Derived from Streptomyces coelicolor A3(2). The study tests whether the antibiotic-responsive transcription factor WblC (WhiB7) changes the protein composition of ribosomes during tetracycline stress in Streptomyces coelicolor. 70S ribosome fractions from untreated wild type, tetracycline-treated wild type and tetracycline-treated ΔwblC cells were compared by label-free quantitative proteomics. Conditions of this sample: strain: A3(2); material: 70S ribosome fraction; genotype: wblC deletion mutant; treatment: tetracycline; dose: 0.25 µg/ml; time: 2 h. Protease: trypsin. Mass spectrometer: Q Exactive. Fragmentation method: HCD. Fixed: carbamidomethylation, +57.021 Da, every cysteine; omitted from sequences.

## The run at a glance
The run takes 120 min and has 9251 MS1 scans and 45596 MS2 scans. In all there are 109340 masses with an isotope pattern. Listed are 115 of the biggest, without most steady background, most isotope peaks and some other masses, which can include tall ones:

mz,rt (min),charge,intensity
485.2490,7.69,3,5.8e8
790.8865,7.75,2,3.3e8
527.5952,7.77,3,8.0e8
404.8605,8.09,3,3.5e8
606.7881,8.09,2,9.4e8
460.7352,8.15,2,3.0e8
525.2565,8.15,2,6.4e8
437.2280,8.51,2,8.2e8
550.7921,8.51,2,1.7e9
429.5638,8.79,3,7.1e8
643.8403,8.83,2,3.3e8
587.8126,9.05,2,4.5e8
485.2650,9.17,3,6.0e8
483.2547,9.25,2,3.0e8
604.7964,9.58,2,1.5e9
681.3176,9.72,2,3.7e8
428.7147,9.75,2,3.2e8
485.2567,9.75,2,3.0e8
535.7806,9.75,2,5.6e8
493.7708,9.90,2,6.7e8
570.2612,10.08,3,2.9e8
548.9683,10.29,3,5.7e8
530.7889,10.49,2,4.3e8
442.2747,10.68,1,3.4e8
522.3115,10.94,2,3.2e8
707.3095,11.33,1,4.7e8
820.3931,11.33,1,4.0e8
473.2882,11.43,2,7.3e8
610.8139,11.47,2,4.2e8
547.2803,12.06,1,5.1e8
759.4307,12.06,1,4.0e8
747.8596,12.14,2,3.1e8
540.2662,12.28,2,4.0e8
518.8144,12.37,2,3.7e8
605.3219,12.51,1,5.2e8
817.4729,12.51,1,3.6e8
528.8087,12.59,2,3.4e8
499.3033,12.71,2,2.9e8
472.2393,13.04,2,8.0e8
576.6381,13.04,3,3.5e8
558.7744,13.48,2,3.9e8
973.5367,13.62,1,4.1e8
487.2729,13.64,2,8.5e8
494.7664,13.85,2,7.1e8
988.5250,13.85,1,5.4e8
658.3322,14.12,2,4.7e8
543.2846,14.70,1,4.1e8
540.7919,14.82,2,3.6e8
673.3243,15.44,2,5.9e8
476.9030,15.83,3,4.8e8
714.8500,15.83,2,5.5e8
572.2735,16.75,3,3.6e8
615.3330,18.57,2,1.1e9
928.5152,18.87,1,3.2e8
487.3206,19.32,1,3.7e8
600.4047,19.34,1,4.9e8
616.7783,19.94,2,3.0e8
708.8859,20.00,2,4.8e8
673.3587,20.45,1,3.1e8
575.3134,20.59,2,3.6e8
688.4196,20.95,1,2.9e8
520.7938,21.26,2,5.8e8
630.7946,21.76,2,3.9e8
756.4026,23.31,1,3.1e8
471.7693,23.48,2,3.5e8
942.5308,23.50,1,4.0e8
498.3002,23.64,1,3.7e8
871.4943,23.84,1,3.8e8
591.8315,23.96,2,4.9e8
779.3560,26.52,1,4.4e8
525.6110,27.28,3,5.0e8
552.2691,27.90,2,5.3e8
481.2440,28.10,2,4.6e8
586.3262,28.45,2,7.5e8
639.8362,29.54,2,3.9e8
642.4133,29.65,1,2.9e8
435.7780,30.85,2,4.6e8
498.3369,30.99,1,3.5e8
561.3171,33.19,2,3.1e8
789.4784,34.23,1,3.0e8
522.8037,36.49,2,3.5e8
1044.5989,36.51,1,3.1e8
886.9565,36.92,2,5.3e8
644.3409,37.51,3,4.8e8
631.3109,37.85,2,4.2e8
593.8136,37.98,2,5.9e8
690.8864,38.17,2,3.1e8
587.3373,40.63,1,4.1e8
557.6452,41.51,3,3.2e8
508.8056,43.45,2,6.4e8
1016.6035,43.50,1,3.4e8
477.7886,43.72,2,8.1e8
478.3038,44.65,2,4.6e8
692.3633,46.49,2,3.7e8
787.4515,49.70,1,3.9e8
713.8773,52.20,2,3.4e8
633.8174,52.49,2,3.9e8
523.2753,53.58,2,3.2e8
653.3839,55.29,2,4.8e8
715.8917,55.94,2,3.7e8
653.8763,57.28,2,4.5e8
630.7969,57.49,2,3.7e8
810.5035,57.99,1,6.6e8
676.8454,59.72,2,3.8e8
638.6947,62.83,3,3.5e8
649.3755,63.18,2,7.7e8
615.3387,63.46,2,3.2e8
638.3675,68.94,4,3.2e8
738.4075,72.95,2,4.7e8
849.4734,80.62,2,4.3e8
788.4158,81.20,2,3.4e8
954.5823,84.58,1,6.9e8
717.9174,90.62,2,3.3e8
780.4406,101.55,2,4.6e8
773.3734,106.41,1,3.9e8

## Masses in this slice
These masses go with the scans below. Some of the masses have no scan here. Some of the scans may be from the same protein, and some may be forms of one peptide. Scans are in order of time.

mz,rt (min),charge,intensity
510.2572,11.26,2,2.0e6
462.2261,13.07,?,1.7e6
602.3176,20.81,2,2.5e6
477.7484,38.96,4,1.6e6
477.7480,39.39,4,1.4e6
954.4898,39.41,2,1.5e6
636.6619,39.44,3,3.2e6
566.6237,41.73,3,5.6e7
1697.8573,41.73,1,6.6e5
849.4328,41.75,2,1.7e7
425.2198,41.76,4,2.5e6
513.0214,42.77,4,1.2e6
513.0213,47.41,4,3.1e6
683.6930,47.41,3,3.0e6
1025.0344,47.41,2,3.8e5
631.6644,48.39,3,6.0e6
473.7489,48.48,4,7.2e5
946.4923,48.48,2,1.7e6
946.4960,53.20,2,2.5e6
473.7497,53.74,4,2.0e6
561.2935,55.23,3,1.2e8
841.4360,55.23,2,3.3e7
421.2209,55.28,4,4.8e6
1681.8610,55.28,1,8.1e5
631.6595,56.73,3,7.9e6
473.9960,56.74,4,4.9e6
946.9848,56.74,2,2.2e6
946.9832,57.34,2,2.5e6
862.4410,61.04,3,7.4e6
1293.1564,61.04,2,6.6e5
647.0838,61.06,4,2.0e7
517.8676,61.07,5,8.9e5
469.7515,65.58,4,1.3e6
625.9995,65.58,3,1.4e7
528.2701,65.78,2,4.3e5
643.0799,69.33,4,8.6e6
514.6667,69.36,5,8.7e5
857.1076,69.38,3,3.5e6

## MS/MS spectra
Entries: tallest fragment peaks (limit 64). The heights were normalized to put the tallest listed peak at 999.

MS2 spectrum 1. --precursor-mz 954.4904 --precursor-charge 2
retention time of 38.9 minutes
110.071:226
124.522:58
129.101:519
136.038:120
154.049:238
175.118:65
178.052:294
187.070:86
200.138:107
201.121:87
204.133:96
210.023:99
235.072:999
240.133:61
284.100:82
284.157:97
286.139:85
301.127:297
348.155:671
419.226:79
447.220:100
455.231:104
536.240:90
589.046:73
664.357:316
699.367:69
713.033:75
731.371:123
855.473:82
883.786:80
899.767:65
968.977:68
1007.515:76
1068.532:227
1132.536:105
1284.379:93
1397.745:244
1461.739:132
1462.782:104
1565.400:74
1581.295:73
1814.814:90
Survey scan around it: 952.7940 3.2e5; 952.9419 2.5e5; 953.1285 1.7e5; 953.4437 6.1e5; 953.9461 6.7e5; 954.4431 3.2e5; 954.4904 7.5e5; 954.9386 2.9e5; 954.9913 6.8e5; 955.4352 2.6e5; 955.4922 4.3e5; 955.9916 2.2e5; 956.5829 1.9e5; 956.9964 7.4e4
Fragment annotation:
ion	m/z
y2	204.13
y4	455.23
y14	1461.74
y14(2+)	731.37
b2	235.07
b3	348.16
b4	447.22
y1-H2O	129.10
y14-CH4SO	1397.75
b3-CH4SO	284.16
a4	419.23
imm. H	110.07
Proposed peptide: SM[Oxidation]IVPAM[Oxidation]LGHTIAVHNGK
Conf.: 90%
Source protein: Small ribosomal subunit protein uS19 (rpsS, Q9L0D6)

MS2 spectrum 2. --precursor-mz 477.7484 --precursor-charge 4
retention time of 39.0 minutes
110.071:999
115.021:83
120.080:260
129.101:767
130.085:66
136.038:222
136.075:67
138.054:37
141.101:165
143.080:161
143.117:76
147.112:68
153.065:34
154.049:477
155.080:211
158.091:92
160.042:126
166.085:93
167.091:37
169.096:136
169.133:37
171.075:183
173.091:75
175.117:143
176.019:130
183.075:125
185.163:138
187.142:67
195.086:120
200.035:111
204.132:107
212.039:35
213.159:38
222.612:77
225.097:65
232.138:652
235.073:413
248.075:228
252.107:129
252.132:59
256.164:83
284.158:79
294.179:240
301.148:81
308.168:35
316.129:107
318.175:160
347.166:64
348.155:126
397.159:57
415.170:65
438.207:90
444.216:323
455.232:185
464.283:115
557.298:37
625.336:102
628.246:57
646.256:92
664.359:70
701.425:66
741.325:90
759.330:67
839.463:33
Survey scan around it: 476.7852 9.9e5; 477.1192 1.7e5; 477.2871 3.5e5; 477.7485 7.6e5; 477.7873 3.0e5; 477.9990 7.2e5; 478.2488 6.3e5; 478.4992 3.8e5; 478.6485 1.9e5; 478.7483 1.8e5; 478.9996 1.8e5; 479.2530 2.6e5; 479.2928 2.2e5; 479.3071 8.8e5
The same neutral mass as scan 1, in a different charge state and at about the same time. Shared peaks include that scan's b2, b3, y2 and y4.
Fragment annotation:
ion	m/z
y1	147.11
y2	204.13
y3	318.18
y4	455.23
y6	625.34
y8	839.46
b2	235.07
b3	348.16
y1-H2O	129.10
y1-NH3	130.09
y3-NH3	301.15
y4-NH3	438.21
b2-CH4SO	171.08
b3-CH4SO	284.16
LGH internal	308.17
PAM[Oxidation] internal	316.13
imm. H	110.07
Proposed peptide: SM[Oxidation]IVPAM[Oxidation]LGHTIAVHNGK
Conf.: 90%
Source protein: Small ribosomal subunit protein uS19 (rpsS, Q9L0D6)

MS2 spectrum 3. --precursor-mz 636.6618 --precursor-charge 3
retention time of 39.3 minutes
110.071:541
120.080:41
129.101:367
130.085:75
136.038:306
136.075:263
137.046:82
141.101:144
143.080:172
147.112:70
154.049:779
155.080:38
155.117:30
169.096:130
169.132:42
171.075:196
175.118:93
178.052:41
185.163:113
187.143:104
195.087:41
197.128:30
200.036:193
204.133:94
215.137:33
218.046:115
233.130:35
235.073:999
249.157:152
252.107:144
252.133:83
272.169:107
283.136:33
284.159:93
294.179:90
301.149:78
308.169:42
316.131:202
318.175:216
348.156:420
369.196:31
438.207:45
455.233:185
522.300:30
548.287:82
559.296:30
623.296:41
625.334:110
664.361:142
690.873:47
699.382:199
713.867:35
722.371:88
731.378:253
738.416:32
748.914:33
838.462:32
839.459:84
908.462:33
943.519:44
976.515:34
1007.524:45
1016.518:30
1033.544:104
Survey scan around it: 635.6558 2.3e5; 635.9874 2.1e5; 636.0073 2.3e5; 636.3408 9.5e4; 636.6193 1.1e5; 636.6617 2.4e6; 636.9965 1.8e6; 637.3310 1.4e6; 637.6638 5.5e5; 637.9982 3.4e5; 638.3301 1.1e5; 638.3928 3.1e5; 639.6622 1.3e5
The same neutral mass as scan 2, at another charge and at about the same time. Shared peaks include scan 2's b2, b3, y1, y2, y3, y4, y6 and y8.
Fragment annotation:
ion	m/z
y1	147.11
y2	204.13
y3	318.18
y4	455.23
y6	625.33
y7	738.42
y8	839.46
y9	976.52
y10	1033.54
y14(2+)	731.38
b2	235.07
b3	348.16
y1-H2O	129.10
y1-NH3	130.09
y3-NH3	301.15
y4-NH3	438.21
y10-NH3	1016.52
y14-CH4SO(2+)	699.38
y14-H2O(2+)	722.37
b2-CH4SO	171.08
b3-CH4SO	284.16
PA-CO internal	141.10
PA internal	169.10
VP-CO internal	169.13
TI-CO internal	187.14
GH internal	195.09
VP internal	197.13
TI internal	215.14
HN internal	252.11
LGH internal	308.17
PAM[Oxidation] internal	316.13
PAM[Oxidation]LGH internal	623.30
imm. H	110.07
Proposed peptide: SM[Oxidation]IVPAM[Oxidation]LGHTIAVHNGK
Conf.: 99%
Source protein: Small ribosomal subunit protein uS19 (rpsS, Q9L0D6)

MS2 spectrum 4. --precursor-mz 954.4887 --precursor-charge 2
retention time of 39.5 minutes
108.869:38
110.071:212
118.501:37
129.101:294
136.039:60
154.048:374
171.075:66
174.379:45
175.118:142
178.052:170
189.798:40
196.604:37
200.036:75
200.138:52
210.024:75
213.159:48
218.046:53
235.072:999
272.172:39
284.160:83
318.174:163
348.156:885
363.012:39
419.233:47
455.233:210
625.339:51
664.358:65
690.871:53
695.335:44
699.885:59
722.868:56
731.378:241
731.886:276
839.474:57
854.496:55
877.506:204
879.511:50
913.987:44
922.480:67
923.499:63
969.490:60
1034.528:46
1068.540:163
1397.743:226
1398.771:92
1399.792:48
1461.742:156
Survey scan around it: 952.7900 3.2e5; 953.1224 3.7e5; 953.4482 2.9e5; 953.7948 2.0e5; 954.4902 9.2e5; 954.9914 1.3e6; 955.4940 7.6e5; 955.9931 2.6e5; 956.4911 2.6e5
Same neutral mass as scan 3, in a different charge state and at about the same time. Recurring here: that scan's b2, b3, y3, y4, y6, y8 and y14(2+).
Fragment annotation:
ion	m/z
y3	318.17
y4	455.23
y6	625.34
y8	839.47
y14	1461.74
y14(2+)	731.38
b2	235.07
b3	348.16
y1-H2O	129.10
y14-CH4SO	1397.74
y14-NH3(2+)	722.87
b2-CH4SO	171.08
b3-CH4SO	284.16
IV internal	213.16
imm. H	110.07
y14(2+) 13C	731.89
Proposed peptide: SM[Oxidation]IVPAM[Oxidation]LGHTIAVHNGK
Conf.: 90%
Source protein: Small ribosomal subunit protein uS19 (rpsS, Q9L0D6)

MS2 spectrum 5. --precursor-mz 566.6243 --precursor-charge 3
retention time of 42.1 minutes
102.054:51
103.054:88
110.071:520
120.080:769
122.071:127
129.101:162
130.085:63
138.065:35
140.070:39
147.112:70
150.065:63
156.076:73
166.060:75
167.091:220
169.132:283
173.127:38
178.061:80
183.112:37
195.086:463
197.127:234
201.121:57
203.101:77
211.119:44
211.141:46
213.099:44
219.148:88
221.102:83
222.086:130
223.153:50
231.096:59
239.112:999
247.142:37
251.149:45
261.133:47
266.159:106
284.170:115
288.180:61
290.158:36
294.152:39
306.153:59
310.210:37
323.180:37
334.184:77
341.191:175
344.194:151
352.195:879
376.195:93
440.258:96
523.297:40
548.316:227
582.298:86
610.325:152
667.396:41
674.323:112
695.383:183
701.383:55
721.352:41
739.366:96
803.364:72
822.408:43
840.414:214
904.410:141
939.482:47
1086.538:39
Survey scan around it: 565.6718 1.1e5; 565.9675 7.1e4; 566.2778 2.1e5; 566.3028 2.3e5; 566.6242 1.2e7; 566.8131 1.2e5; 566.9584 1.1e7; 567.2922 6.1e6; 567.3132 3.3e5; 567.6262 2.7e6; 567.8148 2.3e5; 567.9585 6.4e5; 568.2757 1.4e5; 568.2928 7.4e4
Fragment annotation:
ion	m/z
y1	147.11
y2	284.17
y3	341.19
y4	440.26
y5(2+)	294.15
y6	674.32
y7	803.36
y8	904.41
b2	239.11
b3	352.20
b5	548.32
b6	695.38
y1-H2O	129.10
y1-NH3	130.09
y2-H2O	266.16
y3-H2O	323.18
y5-CH4SO	523.30
y6-CH4SO	610.33
y7-CH4SO	739.37
y8-CH4SO	840.41
y9-CH4SO	939.48
b2-H2O	221.10
b3-H2O	334.18
a2	211.12
GH-CO internal	167.09
PV-CO internal	169.13
VT-CO internal	173.13
VT-H2O internal	183.11
GH internal	195.09
PV internal	197.13
VT internal	201.12
TE-CO internal	203.10
IP internal	211.14
VF-CO internal	219.15
HI-CO internal	223.15
TE internal	231.10
VF internal	247.14
HI internal	251.15
IPV internal	310.21
PVF internal	344.19
imm. E	102.05
imm. H	110.07
imm. F	120.08
Proposed peptide: THIPVFVTESM[Oxidation]VGHK
Conf.: 99%
Source protein: Small ribosomal subunit protein uS19 (rpsS, Q9L0D6)

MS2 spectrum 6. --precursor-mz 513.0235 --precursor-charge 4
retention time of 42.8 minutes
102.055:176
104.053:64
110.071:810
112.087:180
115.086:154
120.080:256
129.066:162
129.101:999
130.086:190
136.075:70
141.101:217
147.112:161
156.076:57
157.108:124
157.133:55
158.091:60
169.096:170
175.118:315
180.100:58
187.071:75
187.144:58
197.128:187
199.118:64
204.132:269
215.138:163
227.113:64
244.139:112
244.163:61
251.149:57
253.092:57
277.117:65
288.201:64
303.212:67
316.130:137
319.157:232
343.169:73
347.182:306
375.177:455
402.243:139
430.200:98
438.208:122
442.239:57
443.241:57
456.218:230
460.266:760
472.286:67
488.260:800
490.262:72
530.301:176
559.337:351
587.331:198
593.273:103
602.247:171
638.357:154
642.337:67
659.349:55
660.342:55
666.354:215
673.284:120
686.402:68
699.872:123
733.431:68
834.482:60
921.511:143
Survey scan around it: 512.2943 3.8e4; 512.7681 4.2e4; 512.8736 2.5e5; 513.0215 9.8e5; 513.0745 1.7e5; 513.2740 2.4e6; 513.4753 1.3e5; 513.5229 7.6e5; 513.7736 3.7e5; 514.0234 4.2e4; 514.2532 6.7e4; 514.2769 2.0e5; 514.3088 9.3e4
Fragment annotation:
ion	m/z
y1	147.11
y2	204.13
y3	319.16
y4	456.22
b2	244.14
b3	375.18
b4	488.26
b5	587.33
y1-H2O	129.10
y1-NH3	130.09
y4-H2O	438.21
b2-NH3	227.11
a3	347.18
a4	460.27
a5	559.34
PAM[Oxidation] internal	316.13
imm. M	104.05
imm. H	110.07
imm. R-NH3	112.09
Proposed peptide: RSMIVPAM[Oxidation]LGHTIAVHN[Deamidated]GK
Conf.: 90%
Source protein: Small ribosomal subunit protein uS19 (rpsS, Q9L0D6)

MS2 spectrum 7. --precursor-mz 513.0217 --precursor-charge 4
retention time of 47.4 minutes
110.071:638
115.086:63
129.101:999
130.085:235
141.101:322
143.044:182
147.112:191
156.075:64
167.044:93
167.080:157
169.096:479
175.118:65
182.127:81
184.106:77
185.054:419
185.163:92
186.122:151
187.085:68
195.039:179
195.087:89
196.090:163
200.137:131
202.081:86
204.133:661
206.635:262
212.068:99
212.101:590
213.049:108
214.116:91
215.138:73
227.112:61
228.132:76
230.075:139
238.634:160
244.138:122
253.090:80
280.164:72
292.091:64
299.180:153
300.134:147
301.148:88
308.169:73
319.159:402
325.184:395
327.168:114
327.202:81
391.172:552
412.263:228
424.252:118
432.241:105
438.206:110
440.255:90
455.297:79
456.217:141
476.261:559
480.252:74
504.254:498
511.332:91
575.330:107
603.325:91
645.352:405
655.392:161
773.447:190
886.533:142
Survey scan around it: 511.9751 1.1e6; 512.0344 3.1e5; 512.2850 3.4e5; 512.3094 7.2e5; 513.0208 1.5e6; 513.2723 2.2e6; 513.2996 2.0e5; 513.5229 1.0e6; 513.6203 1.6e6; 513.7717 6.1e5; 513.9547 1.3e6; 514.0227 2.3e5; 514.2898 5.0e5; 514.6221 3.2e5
The same precursor as scan 6, but 5 min later. A modification may sit on another residue here, which would move the fragments between the two sites. The peaks in common include scan 6's b2, y1, y2, y3 and y4.
Fragment annotation:
ion	m/z
y1	147.11
y2	204.13
y3	319.16
y4	456.22
b2	244.14
b3	391.17
b3(2+)	196.09
b4	504.25
b5	603.33
y1-H2O	129.10
y1-NH3	130.09
y2-H2O	186.12
y3-H2O	301.15
y4-H2O	438.21
y9-H2O(2+)	480.25
b2-NH3	227.11
b3-H2O(2+)	187.09
b4-CH4SO	440.26
a4	476.26
a5	575.33
PAM internal	300.13
LGH internal	308.17
imm. H	110.07
Proposed peptide: RSM[Oxidation]IVPAMLGHTIAVHN[Deamidated]GK
Conf.: 90%
Source protein: Small ribosomal subunit protein uS19 (rpsS, Q9L0D6)

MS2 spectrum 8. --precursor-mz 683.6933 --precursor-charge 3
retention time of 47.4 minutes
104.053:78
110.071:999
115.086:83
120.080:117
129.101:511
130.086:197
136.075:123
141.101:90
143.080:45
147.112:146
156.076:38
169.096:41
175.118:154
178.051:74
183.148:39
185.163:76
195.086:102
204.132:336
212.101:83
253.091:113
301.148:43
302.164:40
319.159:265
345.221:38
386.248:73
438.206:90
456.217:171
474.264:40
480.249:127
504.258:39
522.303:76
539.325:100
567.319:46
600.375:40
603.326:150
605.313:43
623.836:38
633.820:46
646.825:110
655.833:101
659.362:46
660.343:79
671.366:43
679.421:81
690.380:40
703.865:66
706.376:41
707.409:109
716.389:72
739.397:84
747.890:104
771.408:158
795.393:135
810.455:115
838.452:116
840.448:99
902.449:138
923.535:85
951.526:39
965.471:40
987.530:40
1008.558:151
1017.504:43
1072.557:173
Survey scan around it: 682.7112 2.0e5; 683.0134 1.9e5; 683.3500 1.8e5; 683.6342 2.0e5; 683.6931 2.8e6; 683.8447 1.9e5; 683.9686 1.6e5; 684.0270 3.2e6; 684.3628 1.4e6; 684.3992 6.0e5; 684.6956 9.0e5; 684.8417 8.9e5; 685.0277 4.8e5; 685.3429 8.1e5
The same neutral mass as scan 7, in a different charge state and at about the same time. The peaks in common include scan 7's b4, b5, y1, y2, y3 and y4.
Fragment annotation:
ion	m/z
y1	147.11
y2	204.13
y3	319.16
y4	456.22
y7	739.40
y8	840.45
b4	504.26
b5	603.33
b5(2+)	302.16
b7	771.41
b8	902.45
b10	1072.56
b11(2+)	605.31
b12(2+)	655.83
b14(2+)	747.89
y1-H2O	129.10
y1-NH3	130.09
y3-H2O	301.15
y4-H2O	438.21
y9-H2O(2+)	480.25
y10-NH3	1017.50
b5-CH4SO	539.33
b7-CH4SO	707.41
b8-CH4SO	838.45
b10-CH4SO	1008.56
b12-H2O(2+)	646.83
b13-NH3(2+)	703.87
PA-CO internal	141.10
PA internal	169.10
GH internal	195.09
HN[Deamidated] internal	253.09
imm. M	104.05
imm. H	110.07
Proposed peptide: RSM[Oxidation]IVPAMLGHTIAVHN[Deamidated]GK
Conf.: 99%
Source protein: Small ribosomal subunit protein uS19 (rpsS, Q9L0D6)

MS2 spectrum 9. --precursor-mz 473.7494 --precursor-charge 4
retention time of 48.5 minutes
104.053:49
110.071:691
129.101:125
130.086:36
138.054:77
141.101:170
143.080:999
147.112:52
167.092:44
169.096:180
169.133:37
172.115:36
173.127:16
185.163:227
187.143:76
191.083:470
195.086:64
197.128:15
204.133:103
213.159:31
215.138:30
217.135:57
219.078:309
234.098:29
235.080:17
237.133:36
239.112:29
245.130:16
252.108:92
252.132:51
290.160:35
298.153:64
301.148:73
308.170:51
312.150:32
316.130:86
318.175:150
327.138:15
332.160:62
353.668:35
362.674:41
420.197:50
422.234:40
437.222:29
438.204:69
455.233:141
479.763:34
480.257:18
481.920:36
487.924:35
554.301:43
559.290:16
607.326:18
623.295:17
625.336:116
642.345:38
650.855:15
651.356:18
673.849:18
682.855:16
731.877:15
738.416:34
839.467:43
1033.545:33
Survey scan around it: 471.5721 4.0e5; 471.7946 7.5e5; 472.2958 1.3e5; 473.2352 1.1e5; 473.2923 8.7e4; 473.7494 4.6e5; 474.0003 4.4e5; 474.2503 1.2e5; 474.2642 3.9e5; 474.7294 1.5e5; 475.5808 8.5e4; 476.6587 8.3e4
Compared with scan 4, this peptide measures about 15.99 Da lighter. The peaks in common include scan 4's y3, y4, y6 and y8. Moved by the same mass: scan 4's b2 to 219.08, b3 to 332.16.
Fragment annotation:
ion	m/z
y1	147.11
y2	204.13
y3	318.18
y4	455.23
y5	554.30
y6	625.34
y7	738.42
y8	839.47
y10	1033.55
y13(2+)	682.86
y14(3+)	487.92
b2	219.08
b3	332.16
y1-H2O	129.10
y1-NH3	130.09
y3-NH3	301.15
y4-H2O	437.22
y4-NH3	438.20
y9-H2O(2+)	479.76
y9-NH3(2+)	480.26
y13-CH4SO(2+)	650.86
y13-H2O(2+)	673.85
a2	191.08
PA-CO internal	141.10
GH-CO internal	167.09
PA internal	169.10
VP-CO internal	169.13
IV-CO internal	185.16
TI-CO internal	187.14
GH internal	195.09
VP internal	197.13
IV internal	213.16
TI internal	215.14
MI-CO internal	217.14
VH internal	237.13
HT internal	239.11
MI internal	245.13
HN internal	252.11
LGH internal	308.17
PAM[Oxidation] internal	316.13
PAM[Oxidation]LGH internal	623.30
imm. M	104.05
imm. H	110.07
y13-CH4SO(2+) 13C	651.36
Proposed peptide: SMIVPAM[Oxidation]LGHTIAVHNGK
Conf.: 99%
Source protein: Small ribosomal subunit protein uS19 (rpsS, Q9L0D6)

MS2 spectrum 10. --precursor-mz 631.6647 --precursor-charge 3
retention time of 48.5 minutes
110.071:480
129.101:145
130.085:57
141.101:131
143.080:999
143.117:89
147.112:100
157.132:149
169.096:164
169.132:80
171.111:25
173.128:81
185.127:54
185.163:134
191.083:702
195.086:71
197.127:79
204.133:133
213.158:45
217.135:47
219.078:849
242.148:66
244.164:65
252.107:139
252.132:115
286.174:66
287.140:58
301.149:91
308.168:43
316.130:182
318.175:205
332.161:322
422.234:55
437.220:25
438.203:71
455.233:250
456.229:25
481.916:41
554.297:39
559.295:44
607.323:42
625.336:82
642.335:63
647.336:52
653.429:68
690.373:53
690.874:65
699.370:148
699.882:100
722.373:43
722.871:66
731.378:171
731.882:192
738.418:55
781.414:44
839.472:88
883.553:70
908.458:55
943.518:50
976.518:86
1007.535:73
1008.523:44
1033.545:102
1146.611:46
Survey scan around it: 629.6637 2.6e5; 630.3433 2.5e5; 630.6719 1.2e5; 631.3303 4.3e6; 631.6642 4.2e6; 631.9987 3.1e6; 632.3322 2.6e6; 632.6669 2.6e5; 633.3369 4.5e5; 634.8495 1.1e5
Fragment annotation:
ion	m/z
y1	147.11
y2	204.13
y3	318.18
y4	455.23
y5	554.30
y6	625.34
y7	738.42
y8	839.47
y9	976.52
y10	1033.55
y12(2+)	647.34
y14(2+)	731.38
b2	219.08
b3	332.16
y1-H2O	129.10
y1-NH3	130.09
y3-NH3	301.15
y4-H2O	437.22
y4-NH3	438.20
y14-H2O(2+)	722.37
y14-NH3(2+)	722.87
a2	191.08
PA-CO internal	141.10
LG-CO internal	143.12
IA-CO internal	157.13
PA internal	169.10
VP-CO internal	169.13
LG internal	171.11
IA internal	185.13
IV-CO internal	185.16
GH internal	195.09
VP internal	197.13
IV internal	213.16
HN internal	252.11
TIA internal	286.17
LGH internal	308.17
PAM[Oxidation] internal	316.13
imm. H	110.07
y14(2+) 13C	731.88
Proposed peptide: SMIVPAM[Oxidation]LGHTIAVHNGK at M+1
Conf.: 99%
Source protein: Small ribosomal subunit protein uS19 (rpsS, Q9L0D6)

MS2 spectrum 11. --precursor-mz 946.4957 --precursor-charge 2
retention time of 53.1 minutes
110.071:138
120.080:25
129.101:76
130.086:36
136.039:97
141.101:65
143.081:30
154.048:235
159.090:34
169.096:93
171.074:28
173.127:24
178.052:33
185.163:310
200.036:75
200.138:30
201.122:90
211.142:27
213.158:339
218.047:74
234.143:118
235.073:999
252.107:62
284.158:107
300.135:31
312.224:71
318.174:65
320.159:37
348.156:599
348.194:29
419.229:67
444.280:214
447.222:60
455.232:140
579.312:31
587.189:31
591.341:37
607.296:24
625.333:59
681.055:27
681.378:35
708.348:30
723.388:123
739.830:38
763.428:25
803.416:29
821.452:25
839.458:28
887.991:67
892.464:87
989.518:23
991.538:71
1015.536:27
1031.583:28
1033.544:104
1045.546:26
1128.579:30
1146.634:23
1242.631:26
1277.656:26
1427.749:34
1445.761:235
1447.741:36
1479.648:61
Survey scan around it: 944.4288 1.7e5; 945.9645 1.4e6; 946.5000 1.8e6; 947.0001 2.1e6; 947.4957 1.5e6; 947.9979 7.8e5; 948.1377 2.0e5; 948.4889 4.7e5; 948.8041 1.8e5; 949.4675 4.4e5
Same neutral mass as scan 9, at another charge, but 5 min later. A modification may sit on another residue here, which would move the fragments between the two sites. The peaks in common include that scan's y3, y4, y6, y8 and y10.
Fragment annotation:
ion	m/z
y3	318.17
y4	455.23
y6	625.33
y8	839.46
y10	1033.54
y11	1146.63
y12	1277.66
y14	1445.76
y14(2+)	723.39
b2	235.07
b3	348.16
b4	447.22
y1-H2O	129.10
y1-NH3	130.09
y8-H2O	821.45
y10-H2O	1015.54
y14-H2O	1427.75
b2-CH4SO	171.07
b3-CH4SO	284.16
b10-CH4SO	989.52
a3	320.16
a4	419.23
PA-CO internal	141.10
PA internal	169.10
HN internal	252.11
PAM internal	300.14
PAMLGH internal	607.30
imm. H	110.07
Proposed peptide: SM[Oxidation]IVPAMLGHTIAVHNGK
Conf.: 99%
Source protein: Small ribosomal subunit protein uS19 (rpsS, Q9L0D6)
Probable co-eluting peptide: IVVTPDDGSDETAFPISK/2 at m/z 945.96, with b2 213.16, y2 234.14, b3 312.22, y4 444.28, y5 591.34, y7 763.43, y8 892.46

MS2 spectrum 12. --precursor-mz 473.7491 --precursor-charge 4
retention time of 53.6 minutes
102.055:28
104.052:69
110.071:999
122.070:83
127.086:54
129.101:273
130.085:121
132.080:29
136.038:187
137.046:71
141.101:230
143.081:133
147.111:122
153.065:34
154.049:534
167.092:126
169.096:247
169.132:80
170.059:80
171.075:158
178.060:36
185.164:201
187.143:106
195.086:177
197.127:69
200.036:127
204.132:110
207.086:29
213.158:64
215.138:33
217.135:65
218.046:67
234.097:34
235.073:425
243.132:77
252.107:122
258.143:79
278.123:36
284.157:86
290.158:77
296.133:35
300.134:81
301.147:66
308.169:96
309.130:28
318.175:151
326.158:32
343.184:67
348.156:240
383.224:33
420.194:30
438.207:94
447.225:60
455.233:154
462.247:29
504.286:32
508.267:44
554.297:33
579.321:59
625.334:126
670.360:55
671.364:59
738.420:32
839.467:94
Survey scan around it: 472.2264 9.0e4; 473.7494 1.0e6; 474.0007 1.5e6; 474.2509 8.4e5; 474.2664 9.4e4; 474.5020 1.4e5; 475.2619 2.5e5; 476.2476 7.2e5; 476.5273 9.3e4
Same precursor as scan 9, but 5 min later. A modification may sit on another residue here, which would move the fragments between the two sites. Recurring here: that scan's y1, y2, y3, y4, y5, y6, y7 and y8.
Fragment annotation:
ion	m/z
y1	147.11
y2	204.13
y3	318.18
y4	455.23
y5	554.30
y6	625.33
y7	738.42
y8	839.47
b2	235.07
b3	348.16
b4	447.23
y1-H2O	129.10
y1-NH3	130.09
y3-NH3	301.15
y4-NH3	438.21
y10-H2O(2+)	508.27
b2-CH4SO	171.08
b3-CH4SO	284.16
b4-CH4SO	383.22
GHT-H2O internal	278.12
GHT internal	296.13
PAM internal	300.13
LGH internal	308.17
HNG internal	309.13
imm. M	104.05
imm. H	110.07
Proposed peptide: SM[Oxidation]IVPAMLGHTIAVHNGK
Conf.: 99%
Source protein: Small ribosomal subunit protein uS19 (rpsS, Q9L0D6)

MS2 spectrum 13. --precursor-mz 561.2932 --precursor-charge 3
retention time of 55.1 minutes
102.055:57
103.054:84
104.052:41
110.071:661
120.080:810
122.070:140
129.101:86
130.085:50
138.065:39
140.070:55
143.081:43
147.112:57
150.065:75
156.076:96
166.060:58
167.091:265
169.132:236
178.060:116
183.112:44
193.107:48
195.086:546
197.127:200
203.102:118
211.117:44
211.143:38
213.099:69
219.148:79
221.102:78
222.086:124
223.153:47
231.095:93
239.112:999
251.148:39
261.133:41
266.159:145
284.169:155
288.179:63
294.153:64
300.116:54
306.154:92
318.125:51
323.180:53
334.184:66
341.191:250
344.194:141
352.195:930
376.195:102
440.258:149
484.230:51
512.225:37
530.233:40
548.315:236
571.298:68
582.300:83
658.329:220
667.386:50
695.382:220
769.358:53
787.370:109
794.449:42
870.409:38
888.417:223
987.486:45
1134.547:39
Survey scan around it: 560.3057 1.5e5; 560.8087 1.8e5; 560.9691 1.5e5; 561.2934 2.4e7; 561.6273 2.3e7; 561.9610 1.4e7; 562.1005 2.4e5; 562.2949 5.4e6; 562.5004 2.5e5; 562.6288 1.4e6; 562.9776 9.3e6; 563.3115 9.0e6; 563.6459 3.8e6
Compared with scan 5, the neutral mass is about 15.99 Da lighter. Shared peaks include scan 5's b2, b3, b5, b6, y1, y2, y3 and y4. Moved by the same mass: scan 5's y6 to 658.33, y7 to 787.37, y8 to 888.42.
Fragment annotation:
ion	m/z
y1	147.11
y2	284.17
y3	341.19
y4	440.26
y5	571.30
y6	658.33
y7	787.37
y8	888.42
y9	987.49
y10	1134.55
b2	239.11
b3	352.20
b5	548.32
b6	695.38
b7	794.45
y1-H2O	129.10
y1-NH3	130.09
y2-H2O	266.16
y3-H2O	323.18
y7-H2O	769.36
y8-H2O	870.41
b2-H2O	221.10
b3-H2O	334.18
a2	211.12
a6	667.39
GH-CO internal	167.09
PV-CO internal	169.13
GH internal	195.09
PV internal	197.13
TE-CO internal	203.10
IP internal	211.14
HI-CO internal	223.15
TE internal	231.10
HI internal	251.15
VGH internal	294.15
TES-H2O internal	300.12
TES internal	318.13
PVF internal	344.19
imm. E	102.06
imm. M	104.05
imm. H	110.07
imm. F	120.08
Proposed peptide: THIPVFVTESMVGHK
Conf.: 99%
Source protein: Small ribosomal subunit protein uS19 (rpsS, Q9L0D6)

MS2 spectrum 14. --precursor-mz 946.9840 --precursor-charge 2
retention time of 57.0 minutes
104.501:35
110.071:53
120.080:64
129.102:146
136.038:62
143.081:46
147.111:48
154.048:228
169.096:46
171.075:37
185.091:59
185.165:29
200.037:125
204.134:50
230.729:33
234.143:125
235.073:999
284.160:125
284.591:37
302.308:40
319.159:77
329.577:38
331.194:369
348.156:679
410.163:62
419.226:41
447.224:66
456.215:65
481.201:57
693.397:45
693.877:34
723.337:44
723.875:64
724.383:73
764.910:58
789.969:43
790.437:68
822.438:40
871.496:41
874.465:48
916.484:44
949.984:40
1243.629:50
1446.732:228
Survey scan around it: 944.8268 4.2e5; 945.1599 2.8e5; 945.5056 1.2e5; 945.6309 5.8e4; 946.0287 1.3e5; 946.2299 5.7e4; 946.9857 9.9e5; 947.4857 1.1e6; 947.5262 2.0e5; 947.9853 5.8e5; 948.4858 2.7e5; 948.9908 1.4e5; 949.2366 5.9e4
Compared with scan 11, the neutral mass is about 0.98 Da heavier. Shared peaks include scan 11's b2, b3 and b4. Moved by the same mass, divided by the ion's charge: that scan's y3 to 319.16, y4 to 456.22, y14 to 1446.73, y14(2+) to 723.88.
Fragment annotation:
ion	m/z
y1	147.11
y2	204.13
y3	319.16
y4	456.22
y14	1446.73
y14(2+)	723.88
b2	235.07
b3	348.16
b4	447.22
y1-H2O	129.10
y8-H2O	822.44
b2-CH4SO	171.08
b3-CH4SO	284.16
a4	419.23
PA internal	169.10
imm. H	110.07
y14(2+) 13C	724.38
Proposed peptide: SM[Oxidation]IVPAMLGHTIAVHN[Deamidated]GK
Conf.: 90%
Source protein: Small ribosomal subunit protein uS19 (rpsS, Q9L0D6)

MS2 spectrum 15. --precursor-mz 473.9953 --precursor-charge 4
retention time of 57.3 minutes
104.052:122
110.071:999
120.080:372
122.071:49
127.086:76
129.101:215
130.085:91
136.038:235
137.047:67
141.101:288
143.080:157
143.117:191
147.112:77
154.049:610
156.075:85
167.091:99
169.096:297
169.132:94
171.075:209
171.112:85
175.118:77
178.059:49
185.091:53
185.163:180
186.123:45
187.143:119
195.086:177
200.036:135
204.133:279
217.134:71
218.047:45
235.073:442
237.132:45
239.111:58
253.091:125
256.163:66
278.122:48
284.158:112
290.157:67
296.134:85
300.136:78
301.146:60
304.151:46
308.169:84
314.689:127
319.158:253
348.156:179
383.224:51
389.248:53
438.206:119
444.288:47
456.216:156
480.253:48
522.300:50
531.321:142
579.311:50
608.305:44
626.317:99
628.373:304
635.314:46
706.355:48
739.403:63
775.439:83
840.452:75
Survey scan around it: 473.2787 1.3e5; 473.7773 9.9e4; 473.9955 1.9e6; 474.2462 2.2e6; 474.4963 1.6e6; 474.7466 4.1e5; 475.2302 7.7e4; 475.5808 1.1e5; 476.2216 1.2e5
Same neutral mass as scan 14, at another charge and at about the same time. Recurring here: that scan's b2, b3, y1, y2, y3 and y4.
Fragment annotation:
ion	m/z
y1	147.11
y2	204.13
y3	319.16
y4	456.22
y6	626.32
y7	739.40
y8	840.45
b2	235.07
b3	348.16
y1-H2O	129.10
y1-NH3	130.09
y2-H2O	186.12
y3-H2O	301.15
y4-H2O	438.21
y9-H2O(2+)	480.25
b2-CH4SO	171.08
b3-CH4SO	284.16
b4-CH4SO	383.22
GHT-H2O internal	278.12
GHT internal	296.13
PAM internal	300.14
LGH internal	308.17
imm. M	104.05
imm. H	110.07
Proposed peptide: SM[Oxidation]IVPAMLGHTIAVHN[Deamidated]GK
Conf.: 99%
Source protein: Small ribosomal subunit protein uS19 (rpsS, Q9L0D6)

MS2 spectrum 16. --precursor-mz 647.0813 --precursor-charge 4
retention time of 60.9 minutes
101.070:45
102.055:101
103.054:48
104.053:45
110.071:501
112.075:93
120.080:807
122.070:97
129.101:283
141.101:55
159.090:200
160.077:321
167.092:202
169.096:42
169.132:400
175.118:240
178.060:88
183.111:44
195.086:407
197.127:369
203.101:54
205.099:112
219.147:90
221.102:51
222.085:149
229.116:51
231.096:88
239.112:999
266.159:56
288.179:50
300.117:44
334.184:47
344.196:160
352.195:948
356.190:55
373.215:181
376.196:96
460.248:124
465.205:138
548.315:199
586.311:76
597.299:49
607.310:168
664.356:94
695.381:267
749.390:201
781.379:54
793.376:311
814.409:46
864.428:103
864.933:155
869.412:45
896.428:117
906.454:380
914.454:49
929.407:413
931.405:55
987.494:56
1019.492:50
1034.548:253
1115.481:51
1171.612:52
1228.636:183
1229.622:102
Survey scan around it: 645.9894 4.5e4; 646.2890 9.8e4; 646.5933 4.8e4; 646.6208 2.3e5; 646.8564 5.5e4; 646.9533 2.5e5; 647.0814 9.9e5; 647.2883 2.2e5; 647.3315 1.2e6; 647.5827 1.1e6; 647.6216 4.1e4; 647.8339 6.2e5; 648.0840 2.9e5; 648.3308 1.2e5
Compared with scan 5, this peptide measures about 887.45 Da heavier. The peaks in common include scan 5's b2, b3, b5 and b6. Moved by the same mass: that scan's y1 to 1034.55 (y9 here), y2 to 1171.61 (y10 here), y3 to 1228.64 (y11 here).
Fragment annotation:
ion	m/z
y1	175.12
y3	373.22
y4	460.25
y5	607.31
y7	793.38
y8	906.45
y9	1034.55
y10	1171.61
y10(2+)	586.31
y11	1228.64
y12(2+)	664.36
y14(2+)	781.38
y16(2+)	896.43
y18(2+)	1019.49
b2	239.11
b3	352.20
b5	548.32
b6	695.38
y3-NH3	356.19
y14-CH4SO(2+)	749.39
y16-CH4SO(2+)	864.43
y18-CH4SO(2+)	987.49
b2-H2O	221.10
b3-H2O	334.18
GH-CO internal	167.09
PV-CO internal	169.13
GH internal	195.09
PV internal	197.13
TE-CO internal	203.10
TE internal	231.10
HK internal	266.16
PVF internal	344.20
imm. E	102.06
imm. M	104.05
imm. H	110.07
imm. F	120.08
y16-CH4SO(2+) 13C	864.93
Proposed peptide: THIPVFVTESM[Oxidation]VGHKLGEFSPTR
Conf.: 99%
Source protein: Small ribosomal subunit protein uS19 (rpsS, Q9L0D6)

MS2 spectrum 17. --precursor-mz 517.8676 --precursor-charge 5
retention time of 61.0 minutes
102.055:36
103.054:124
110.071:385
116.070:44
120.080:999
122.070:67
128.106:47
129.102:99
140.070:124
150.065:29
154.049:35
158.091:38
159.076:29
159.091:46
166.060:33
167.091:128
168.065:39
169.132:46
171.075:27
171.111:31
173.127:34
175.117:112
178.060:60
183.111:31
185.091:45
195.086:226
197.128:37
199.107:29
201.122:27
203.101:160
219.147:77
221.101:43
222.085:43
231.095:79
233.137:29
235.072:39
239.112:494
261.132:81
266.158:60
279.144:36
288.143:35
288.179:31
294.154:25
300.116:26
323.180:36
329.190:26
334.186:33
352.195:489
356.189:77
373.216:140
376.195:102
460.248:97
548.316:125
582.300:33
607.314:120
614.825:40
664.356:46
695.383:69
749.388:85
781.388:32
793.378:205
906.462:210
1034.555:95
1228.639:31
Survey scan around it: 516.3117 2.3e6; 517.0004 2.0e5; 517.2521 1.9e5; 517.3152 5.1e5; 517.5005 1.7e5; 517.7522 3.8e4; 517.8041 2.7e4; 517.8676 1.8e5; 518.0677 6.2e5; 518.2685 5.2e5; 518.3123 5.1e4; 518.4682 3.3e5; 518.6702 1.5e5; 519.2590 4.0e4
The same neutral mass as scan 16, at another charge and at about the same time. Recurring here: that scan's y4, y5, y7, y8, y9, y11, y12(2+) and y14(2+).
Fragment annotation:
ion	m/z
y1	175.12
y3	373.22
y4	460.25
y5	607.31
y7	793.38
y8	906.46
y9	1034.56
y11	1228.64
y11(2+)	614.83
y12(2+)	664.36
y14(2+)	781.39
b2	239.11
b3	352.20
b5	548.32
b6	695.38
y1-NH3	158.09
y3-NH3	356.19
y14-CH4SO(2+)	749.39
b2-H2O	221.10
b3-H2O	334.19
GH-CO internal	167.09
PV-CO internal	169.13
LG internal	171.11
VT-CO internal	173.13
VT-H2O internal	183.11
SP internal	185.09
GH internal	195.09
PV internal	197.13
PT internal	199.11
VT internal	201.12
TE-CO internal	203.10
TE internal	231.10
SM[Oxidation] internal	235.07
HK internal	266.16
VGH internal	294.15
GHK internal	323.18
imm. E	102.06
imm. H	110.07
imm. F	120.08
Proposed peptide: THIPVFVTESM[Oxidation]VGHKLGEFSPTR
Conf.: 99%
Source protein: Small ribosomal subunit protein uS19 (rpsS, Q9L0D6)

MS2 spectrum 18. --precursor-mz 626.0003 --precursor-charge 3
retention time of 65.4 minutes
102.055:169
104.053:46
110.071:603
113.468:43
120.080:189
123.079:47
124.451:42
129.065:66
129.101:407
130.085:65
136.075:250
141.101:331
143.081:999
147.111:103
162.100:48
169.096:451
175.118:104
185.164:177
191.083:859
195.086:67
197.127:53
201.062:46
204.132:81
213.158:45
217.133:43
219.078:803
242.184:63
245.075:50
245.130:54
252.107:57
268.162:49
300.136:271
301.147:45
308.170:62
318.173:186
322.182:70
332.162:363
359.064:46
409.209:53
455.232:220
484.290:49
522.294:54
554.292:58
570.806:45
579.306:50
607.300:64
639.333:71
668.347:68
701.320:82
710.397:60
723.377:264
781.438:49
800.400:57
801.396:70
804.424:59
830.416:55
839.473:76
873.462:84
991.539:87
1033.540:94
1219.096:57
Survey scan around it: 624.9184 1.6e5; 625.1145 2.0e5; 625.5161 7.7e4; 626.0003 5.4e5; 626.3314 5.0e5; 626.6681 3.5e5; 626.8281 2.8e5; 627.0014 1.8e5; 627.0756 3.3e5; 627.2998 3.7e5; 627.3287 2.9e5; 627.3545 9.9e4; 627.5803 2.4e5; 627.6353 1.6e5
Relative to scan 12, this peptide measures about 15.99 Da lighter. The peaks in common include scan 12's y1, y2, y3, y4, y5 and y8. Moved by the same mass: scan 12's b2 to 219.08, b3 to 332.16.
Fragment annotation:
ion	m/z
y1	147.11
y2	204.13
y3	318.17
y4	455.23
y5	554.29
y8	839.47
y10	1033.54
y12(2+)	639.33
y14(2+)	723.38
b2	219.08
b3	332.16
y1-H2O	129.10
y1-NH3	130.09
y3-NH3	301.15
a2	191.08
PA-CO internal	141.10
PA internal	169.10
IV-CO internal	185.16
GH internal	195.09
VP internal	197.13
IV internal	213.16
MI-CO internal	217.13
MI internal	245.13
HN internal	252.11
VPA internal	268.16
PAM internal	300.14
LGH internal	308.17
PAMLGH internal	607.30
imm. M	104.05
imm. H	110.07
Proposed peptide: SMIVPAMLGHTIAVHNGK
Conf.: 99%
Source protein: Small ribosomal subunit protein uS19 (rpsS, Q9L0D6)

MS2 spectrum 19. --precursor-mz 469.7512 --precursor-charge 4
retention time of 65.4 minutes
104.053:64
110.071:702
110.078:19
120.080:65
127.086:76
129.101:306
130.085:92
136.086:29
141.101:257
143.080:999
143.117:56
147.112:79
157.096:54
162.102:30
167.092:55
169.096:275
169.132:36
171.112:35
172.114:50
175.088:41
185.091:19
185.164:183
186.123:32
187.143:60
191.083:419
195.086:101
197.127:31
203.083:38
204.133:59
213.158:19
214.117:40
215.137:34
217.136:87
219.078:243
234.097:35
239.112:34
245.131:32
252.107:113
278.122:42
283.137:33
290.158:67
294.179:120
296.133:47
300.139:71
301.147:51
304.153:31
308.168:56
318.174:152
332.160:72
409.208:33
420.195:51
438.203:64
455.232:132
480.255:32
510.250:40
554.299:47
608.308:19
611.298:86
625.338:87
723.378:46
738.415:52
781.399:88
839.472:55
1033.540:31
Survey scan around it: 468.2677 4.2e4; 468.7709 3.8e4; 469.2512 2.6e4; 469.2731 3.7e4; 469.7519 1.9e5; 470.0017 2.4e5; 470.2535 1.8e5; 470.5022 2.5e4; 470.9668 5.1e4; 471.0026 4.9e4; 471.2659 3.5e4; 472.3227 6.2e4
Same neutral mass as scan 18, at another charge and at about the same time. The peaks in common include that scan's y1, y2, y3, y4, y5, y8, y10 and y14(2+).
Fragment annotation:
ion	m/z
y1	147.11
y2	204.13
y3	318.17
y4	455.23
y5	554.30
y6	625.34
y7	738.42
y8	839.47
y10	1033.54
y14(2+)	723.38
b2	219.08
b3	332.16
y1-H2O	129.10
y1-NH3	130.09
y2-H2O	186.12
y3-NH3	301.15
y4-NH3	438.20
y6-NH3	608.31
y9-NH3(2+)	480.26
b10-H2O(2+)	510.25
a2	191.08
GHT-H2O internal	278.12
GHT internal	296.13
LGH internal	308.17
imm. M	104.05
imm. H	110.07
Proposed peptide: SMIVPAMLGHTIAVHNGK
Conf.: 99%
Source protein: Small ribosomal subunit protein uS19 (rpsS, Q9L0D6)

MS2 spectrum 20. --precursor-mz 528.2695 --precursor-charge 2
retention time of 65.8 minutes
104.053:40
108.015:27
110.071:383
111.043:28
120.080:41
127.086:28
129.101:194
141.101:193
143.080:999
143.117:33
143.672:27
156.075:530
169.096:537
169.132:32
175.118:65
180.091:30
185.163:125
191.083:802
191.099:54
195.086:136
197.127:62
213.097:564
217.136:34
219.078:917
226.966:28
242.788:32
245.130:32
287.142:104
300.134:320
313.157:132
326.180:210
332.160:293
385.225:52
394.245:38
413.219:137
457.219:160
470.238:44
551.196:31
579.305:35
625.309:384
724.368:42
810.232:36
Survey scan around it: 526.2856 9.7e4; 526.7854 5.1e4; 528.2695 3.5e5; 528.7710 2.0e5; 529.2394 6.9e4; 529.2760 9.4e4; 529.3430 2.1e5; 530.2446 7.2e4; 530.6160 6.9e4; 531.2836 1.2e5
Compared with scan 19, this peptide measures about 820.45 Da lighter. The peaks in common include that scan's b2 and b3. Shifted by that mass, divided by the ion's charge: scan 19's y14(2+) to 313.16 (y6(2+) here).
Fragment annotation:
ion	m/z
y1	156.08
y2	213.10
y3	326.18
y4	457.22
y6	625.31
y6(2+)	313.16
y7	724.37
b2	219.08
b3	332.16
y2-H2O	195.09
b4-H2O	413.22
a2	191.08
PA-CO internal	141.10
PA internal	169.10
VP-CO internal	169.13
VP internal	197.13
MI-CO internal	217.14
MI internal	245.13
PAM internal	300.13
PAMLG internal	470.24
imm. M	104.05
imm. H	110.07
Proposed peptide: SMIVPAMLGH
Conf.: 99%
Source protein: Small ribosomal subunit protein uS19 (rpsS, Q9L0D6)

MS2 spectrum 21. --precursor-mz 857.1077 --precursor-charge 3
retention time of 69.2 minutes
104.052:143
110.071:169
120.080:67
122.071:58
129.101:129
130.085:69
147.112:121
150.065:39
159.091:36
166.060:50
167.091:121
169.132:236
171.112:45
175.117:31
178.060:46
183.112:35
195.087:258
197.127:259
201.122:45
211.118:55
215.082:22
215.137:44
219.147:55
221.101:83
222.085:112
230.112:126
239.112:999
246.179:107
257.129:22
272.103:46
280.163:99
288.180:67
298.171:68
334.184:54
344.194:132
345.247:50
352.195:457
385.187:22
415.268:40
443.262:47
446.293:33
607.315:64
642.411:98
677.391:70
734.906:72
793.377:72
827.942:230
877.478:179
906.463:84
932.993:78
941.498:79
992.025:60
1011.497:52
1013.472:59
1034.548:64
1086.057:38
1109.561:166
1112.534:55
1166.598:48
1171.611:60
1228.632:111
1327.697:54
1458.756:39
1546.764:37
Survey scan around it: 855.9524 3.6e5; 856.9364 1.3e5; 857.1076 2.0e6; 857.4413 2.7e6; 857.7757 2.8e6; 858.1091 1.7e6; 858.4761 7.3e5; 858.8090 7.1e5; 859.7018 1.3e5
Against scan 16, the neutral mass is about 15.99 Da lighter. The peaks in common include scan 16's b3, y1, y5, y7, y8, y9, y10 and y11. Shifted by that mass, divided by the ion's charge: that scan's y18(2+) to 1011.50.
Fragment annotation:
ion	m/z
y1	175.12
y5	607.32
y7	793.38
y8	906.46
y9	1034.55
y10	1171.61
y11	1228.63
y12	1327.70
y18(2+)	1011.50
y20(2+)	1109.56
b2	239.11
b3	352.20
b2-H2O	221.10
b3-H2O	334.18
b8-H2O	877.48
a2	211.12
GH-CO internal	167.09
PV-CO internal	169.13
LG internal	171.11
VT-H2O internal	183.11
GH internal	195.09
PV internal	197.13
VT internal	201.12
PVF internal	344.19
PVFV internal	443.26
imm. M	104.05
imm. H	110.07
imm. F	120.08
Proposed peptide: THIPVFVTESMVGHKLGEFSPTR
Conf.: 99%
Source protein: Small ribosomal subunit protein uS19 (rpsS, Q9L0D6)

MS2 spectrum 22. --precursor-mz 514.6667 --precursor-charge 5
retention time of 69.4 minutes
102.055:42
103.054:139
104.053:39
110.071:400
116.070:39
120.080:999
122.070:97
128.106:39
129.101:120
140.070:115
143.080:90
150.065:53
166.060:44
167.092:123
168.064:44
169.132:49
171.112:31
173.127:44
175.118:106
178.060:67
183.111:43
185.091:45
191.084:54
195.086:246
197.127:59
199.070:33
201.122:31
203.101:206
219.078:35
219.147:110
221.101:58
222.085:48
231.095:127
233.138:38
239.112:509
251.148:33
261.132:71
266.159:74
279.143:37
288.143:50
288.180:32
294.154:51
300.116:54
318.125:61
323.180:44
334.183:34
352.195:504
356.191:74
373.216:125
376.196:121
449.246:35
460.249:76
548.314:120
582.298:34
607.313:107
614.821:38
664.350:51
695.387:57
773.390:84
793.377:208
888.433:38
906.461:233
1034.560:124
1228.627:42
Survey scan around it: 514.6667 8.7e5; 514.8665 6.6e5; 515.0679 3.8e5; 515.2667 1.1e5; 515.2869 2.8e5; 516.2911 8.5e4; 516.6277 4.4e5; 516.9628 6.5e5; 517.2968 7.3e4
Same neutral mass as scan 21, at another charge and at about the same time. Recurring here: scan 21's b2, b3, y1, y5, y7, y8, y9 and y11.
Fragment annotation:
ion	m/z
y1	175.12
y3	373.22
y4	460.25
y5	607.31
y7	793.38
y8	906.46
y9	1034.56
y11	1228.63
y11(2+)	614.82
y12(2+)	664.35
y14(2+)	773.39
y16(2+)	888.43
b2	239.11
b3	352.20
b4	449.25
b5	548.31
b6	695.39
y3-NH3	356.19
b2-H2O	221.10
b3-H2O	334.18
GH-CO internal	167.09
PV-CO internal	169.13
LG internal	171.11
VT-CO internal	173.13
VT-H2O internal	183.11
SP internal	185.09
SM-CO internal	191.08
GH internal	195.09
PV internal	197.13
VT internal	201.12
TE-CO internal	203.10
SM internal	219.08
TE internal	231.10
HI internal	251.15
HK internal	266.16
VGH internal	294.15
TES-H2O internal	300.12
TES internal	318.13
GHK internal	323.18
imm. E	102.06
imm. M	104.05
imm. H	110.07
imm. F	120.08
Proposed peptide: THIPVFVTESMVGHKLGEFSPTR
Conf.: 99%
Source protein: Small ribosomal subunit protein uS19 (rpsS, Q9L0D6)

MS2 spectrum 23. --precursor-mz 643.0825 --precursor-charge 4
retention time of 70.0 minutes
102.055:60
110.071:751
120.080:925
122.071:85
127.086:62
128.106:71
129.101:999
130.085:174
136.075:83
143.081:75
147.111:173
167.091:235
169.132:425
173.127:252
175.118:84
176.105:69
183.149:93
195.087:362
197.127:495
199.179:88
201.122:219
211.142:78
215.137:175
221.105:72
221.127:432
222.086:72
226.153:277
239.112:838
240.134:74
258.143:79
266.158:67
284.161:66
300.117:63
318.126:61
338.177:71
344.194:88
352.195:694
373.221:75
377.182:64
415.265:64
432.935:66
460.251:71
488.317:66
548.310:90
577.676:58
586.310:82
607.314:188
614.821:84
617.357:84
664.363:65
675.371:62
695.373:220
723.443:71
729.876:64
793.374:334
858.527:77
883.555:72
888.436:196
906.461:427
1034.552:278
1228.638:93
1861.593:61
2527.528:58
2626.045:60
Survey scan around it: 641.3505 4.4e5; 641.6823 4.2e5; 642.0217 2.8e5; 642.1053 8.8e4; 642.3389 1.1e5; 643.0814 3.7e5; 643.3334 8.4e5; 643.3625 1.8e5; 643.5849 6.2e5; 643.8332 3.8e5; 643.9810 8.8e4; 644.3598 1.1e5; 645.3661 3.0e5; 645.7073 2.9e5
Same neutral mass as scan 21, at another charge. Shared peaks include scan 21's b2, b3, y1, y5, y7, y8, y9 and y11.
Fragment annotation:
ion	m/z
y1	175.12
y3	373.22
y4	460.25
y5	607.31
y7	793.37
y8	906.46
y9	1034.55
y10(2+)	586.31
y11	1228.64
y11(2+)	614.82
y12(2+)	664.36
y13(2+)	729.88
y16(2+)	888.44
b2	239.11
b3	352.20
b5	548.31
b6	695.37
b2-H2O	221.11
GH-CO internal	167.09
PV-CO internal	169.13
VT-CO internal	173.13
IP-CO internal	183.15
GH internal	195.09
PV internal	197.13
VT internal	201.12
IP internal	211.14
HK internal	266.16
TES-H2O internal	300.12
TES internal	318.13
PVF internal	344.19
imm. E	102.06
imm. H	110.07
imm. F	120.08
Proposed peptide: THIPVFVTESMVGHKLGEFSPTR
Conf.: 99%
Source protein: Small ribosomal subunit protein uS19 (rpsS, Q9L0D6)

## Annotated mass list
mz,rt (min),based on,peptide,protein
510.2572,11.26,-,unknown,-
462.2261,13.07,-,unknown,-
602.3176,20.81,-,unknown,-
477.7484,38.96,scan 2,SM[Oxidation]IVPAM[Oxidation]LGHTIAVHNGK,rpsS
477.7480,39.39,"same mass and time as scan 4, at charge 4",SM[Oxidation]IVPAM[Oxidation]LGHTIAVHNGK,rpsS
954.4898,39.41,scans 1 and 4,SM[Oxidation]IVPAM[Oxidation]LGHTIAVHNGK,rpsS
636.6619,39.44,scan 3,SM[Oxidation]IVPAM[Oxidation]LGHTIAVHNGK,rpsS
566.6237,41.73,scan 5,THIPVFVTESM[Oxidation]VGHK,rpsS
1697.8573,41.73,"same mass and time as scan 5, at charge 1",THIPVFVTESM[Oxidation]VGHK,rpsS
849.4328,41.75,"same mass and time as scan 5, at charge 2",THIPVFVTESM[Oxidation]VGHK,rpsS
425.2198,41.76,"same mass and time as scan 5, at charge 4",THIPVFVTESM[Oxidation]VGHK,rpsS
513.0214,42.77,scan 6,RSMIVPAM[Oxidation]LGHTIAVHN[Deamidated]GK,rpsS
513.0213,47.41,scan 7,RSM[Oxidation]IVPAMLGHTIAVHN[Deamidated]GK,rpsS
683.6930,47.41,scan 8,RSM[Oxidation]IVPAMLGHTIAVHN[Deamidated]GK,rpsS
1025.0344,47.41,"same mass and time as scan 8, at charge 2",RSM[Oxidation]IVPAMLGHTIAVHN[Deamidated]GK,rpsS
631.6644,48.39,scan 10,SMIVPAM[Oxidation]LGHTIAVHNGK at M+1,rpsS
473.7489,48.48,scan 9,SMIVPAM[Oxidation]LGHTIAVHNGK,rpsS
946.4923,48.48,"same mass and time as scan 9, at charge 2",SMIVPAM[Oxidation]LGHTIAVHNGK,rpsS
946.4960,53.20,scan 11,SM[Oxidation]IVPAMLGHTIAVHNGK,rpsS
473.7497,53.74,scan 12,SM[Oxidation]IVPAMLGHTIAVHNGK,rpsS
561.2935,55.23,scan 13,THIPVFVTESMVGHK,rpsS
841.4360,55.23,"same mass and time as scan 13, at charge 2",THIPVFVTESMVGHK,rpsS
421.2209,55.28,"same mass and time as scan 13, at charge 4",THIPVFVTESMVGHK,rpsS
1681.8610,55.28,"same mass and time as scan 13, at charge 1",THIPVFVTESMVGHK,rpsS
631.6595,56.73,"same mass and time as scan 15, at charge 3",SM[Oxidation]IVPAMLGHTIAVHN[Deamidated]GK,rpsS
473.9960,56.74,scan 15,SM[Oxidation]IVPAMLGHTIAVHN[Deamidated]GK,rpsS
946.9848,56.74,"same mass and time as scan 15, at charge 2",SM[Oxidation]IVPAMLGHTIAVHN[Deamidated]GK,rpsS
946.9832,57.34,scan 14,SM[Oxidation]IVPAMLGHTIAVHN[Deamidated]GK,rpsS
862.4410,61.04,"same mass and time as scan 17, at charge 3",THIPVFVTESM[Oxidation]VGHKLGEFSPTR,rpsS
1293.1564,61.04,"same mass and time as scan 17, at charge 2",THIPVFVTESM[Oxidation]VGHKLGEFSPTR,rpsS
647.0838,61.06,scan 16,THIPVFVTESM[Oxidation]VGHKLGEFSPTR,rpsS
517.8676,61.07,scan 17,THIPVFVTESM[Oxidation]VGHKLGEFSPTR,rpsS
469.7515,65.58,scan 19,SMIVPAMLGHTIAVHNGK,rpsS
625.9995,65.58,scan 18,SMIVPAMLGHTIAVHNGK,rpsS
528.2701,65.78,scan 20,SMIVPAMLGH,rpsS
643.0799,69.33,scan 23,THIPVFVTESMVGHKLGEFSPTR,rpsS
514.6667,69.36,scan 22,THIPVFVTESMVGHKLGEFSPTR,rpsS
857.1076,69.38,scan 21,THIPVFVTESMVGHKLGEFSPTR,rpsS

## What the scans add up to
- Scans 1, 2, 3, 4, 5, 6, 7, 8, 9, 10, 11, 12, 13, 14, 15, 16, 17, 18, 19, 20, 21, 22 and 23: 5 peptides of Small ribosomal subunit protein uS19 (rpsS, Q9L0D6). These scans cover residues 37-78 of its 93 residues.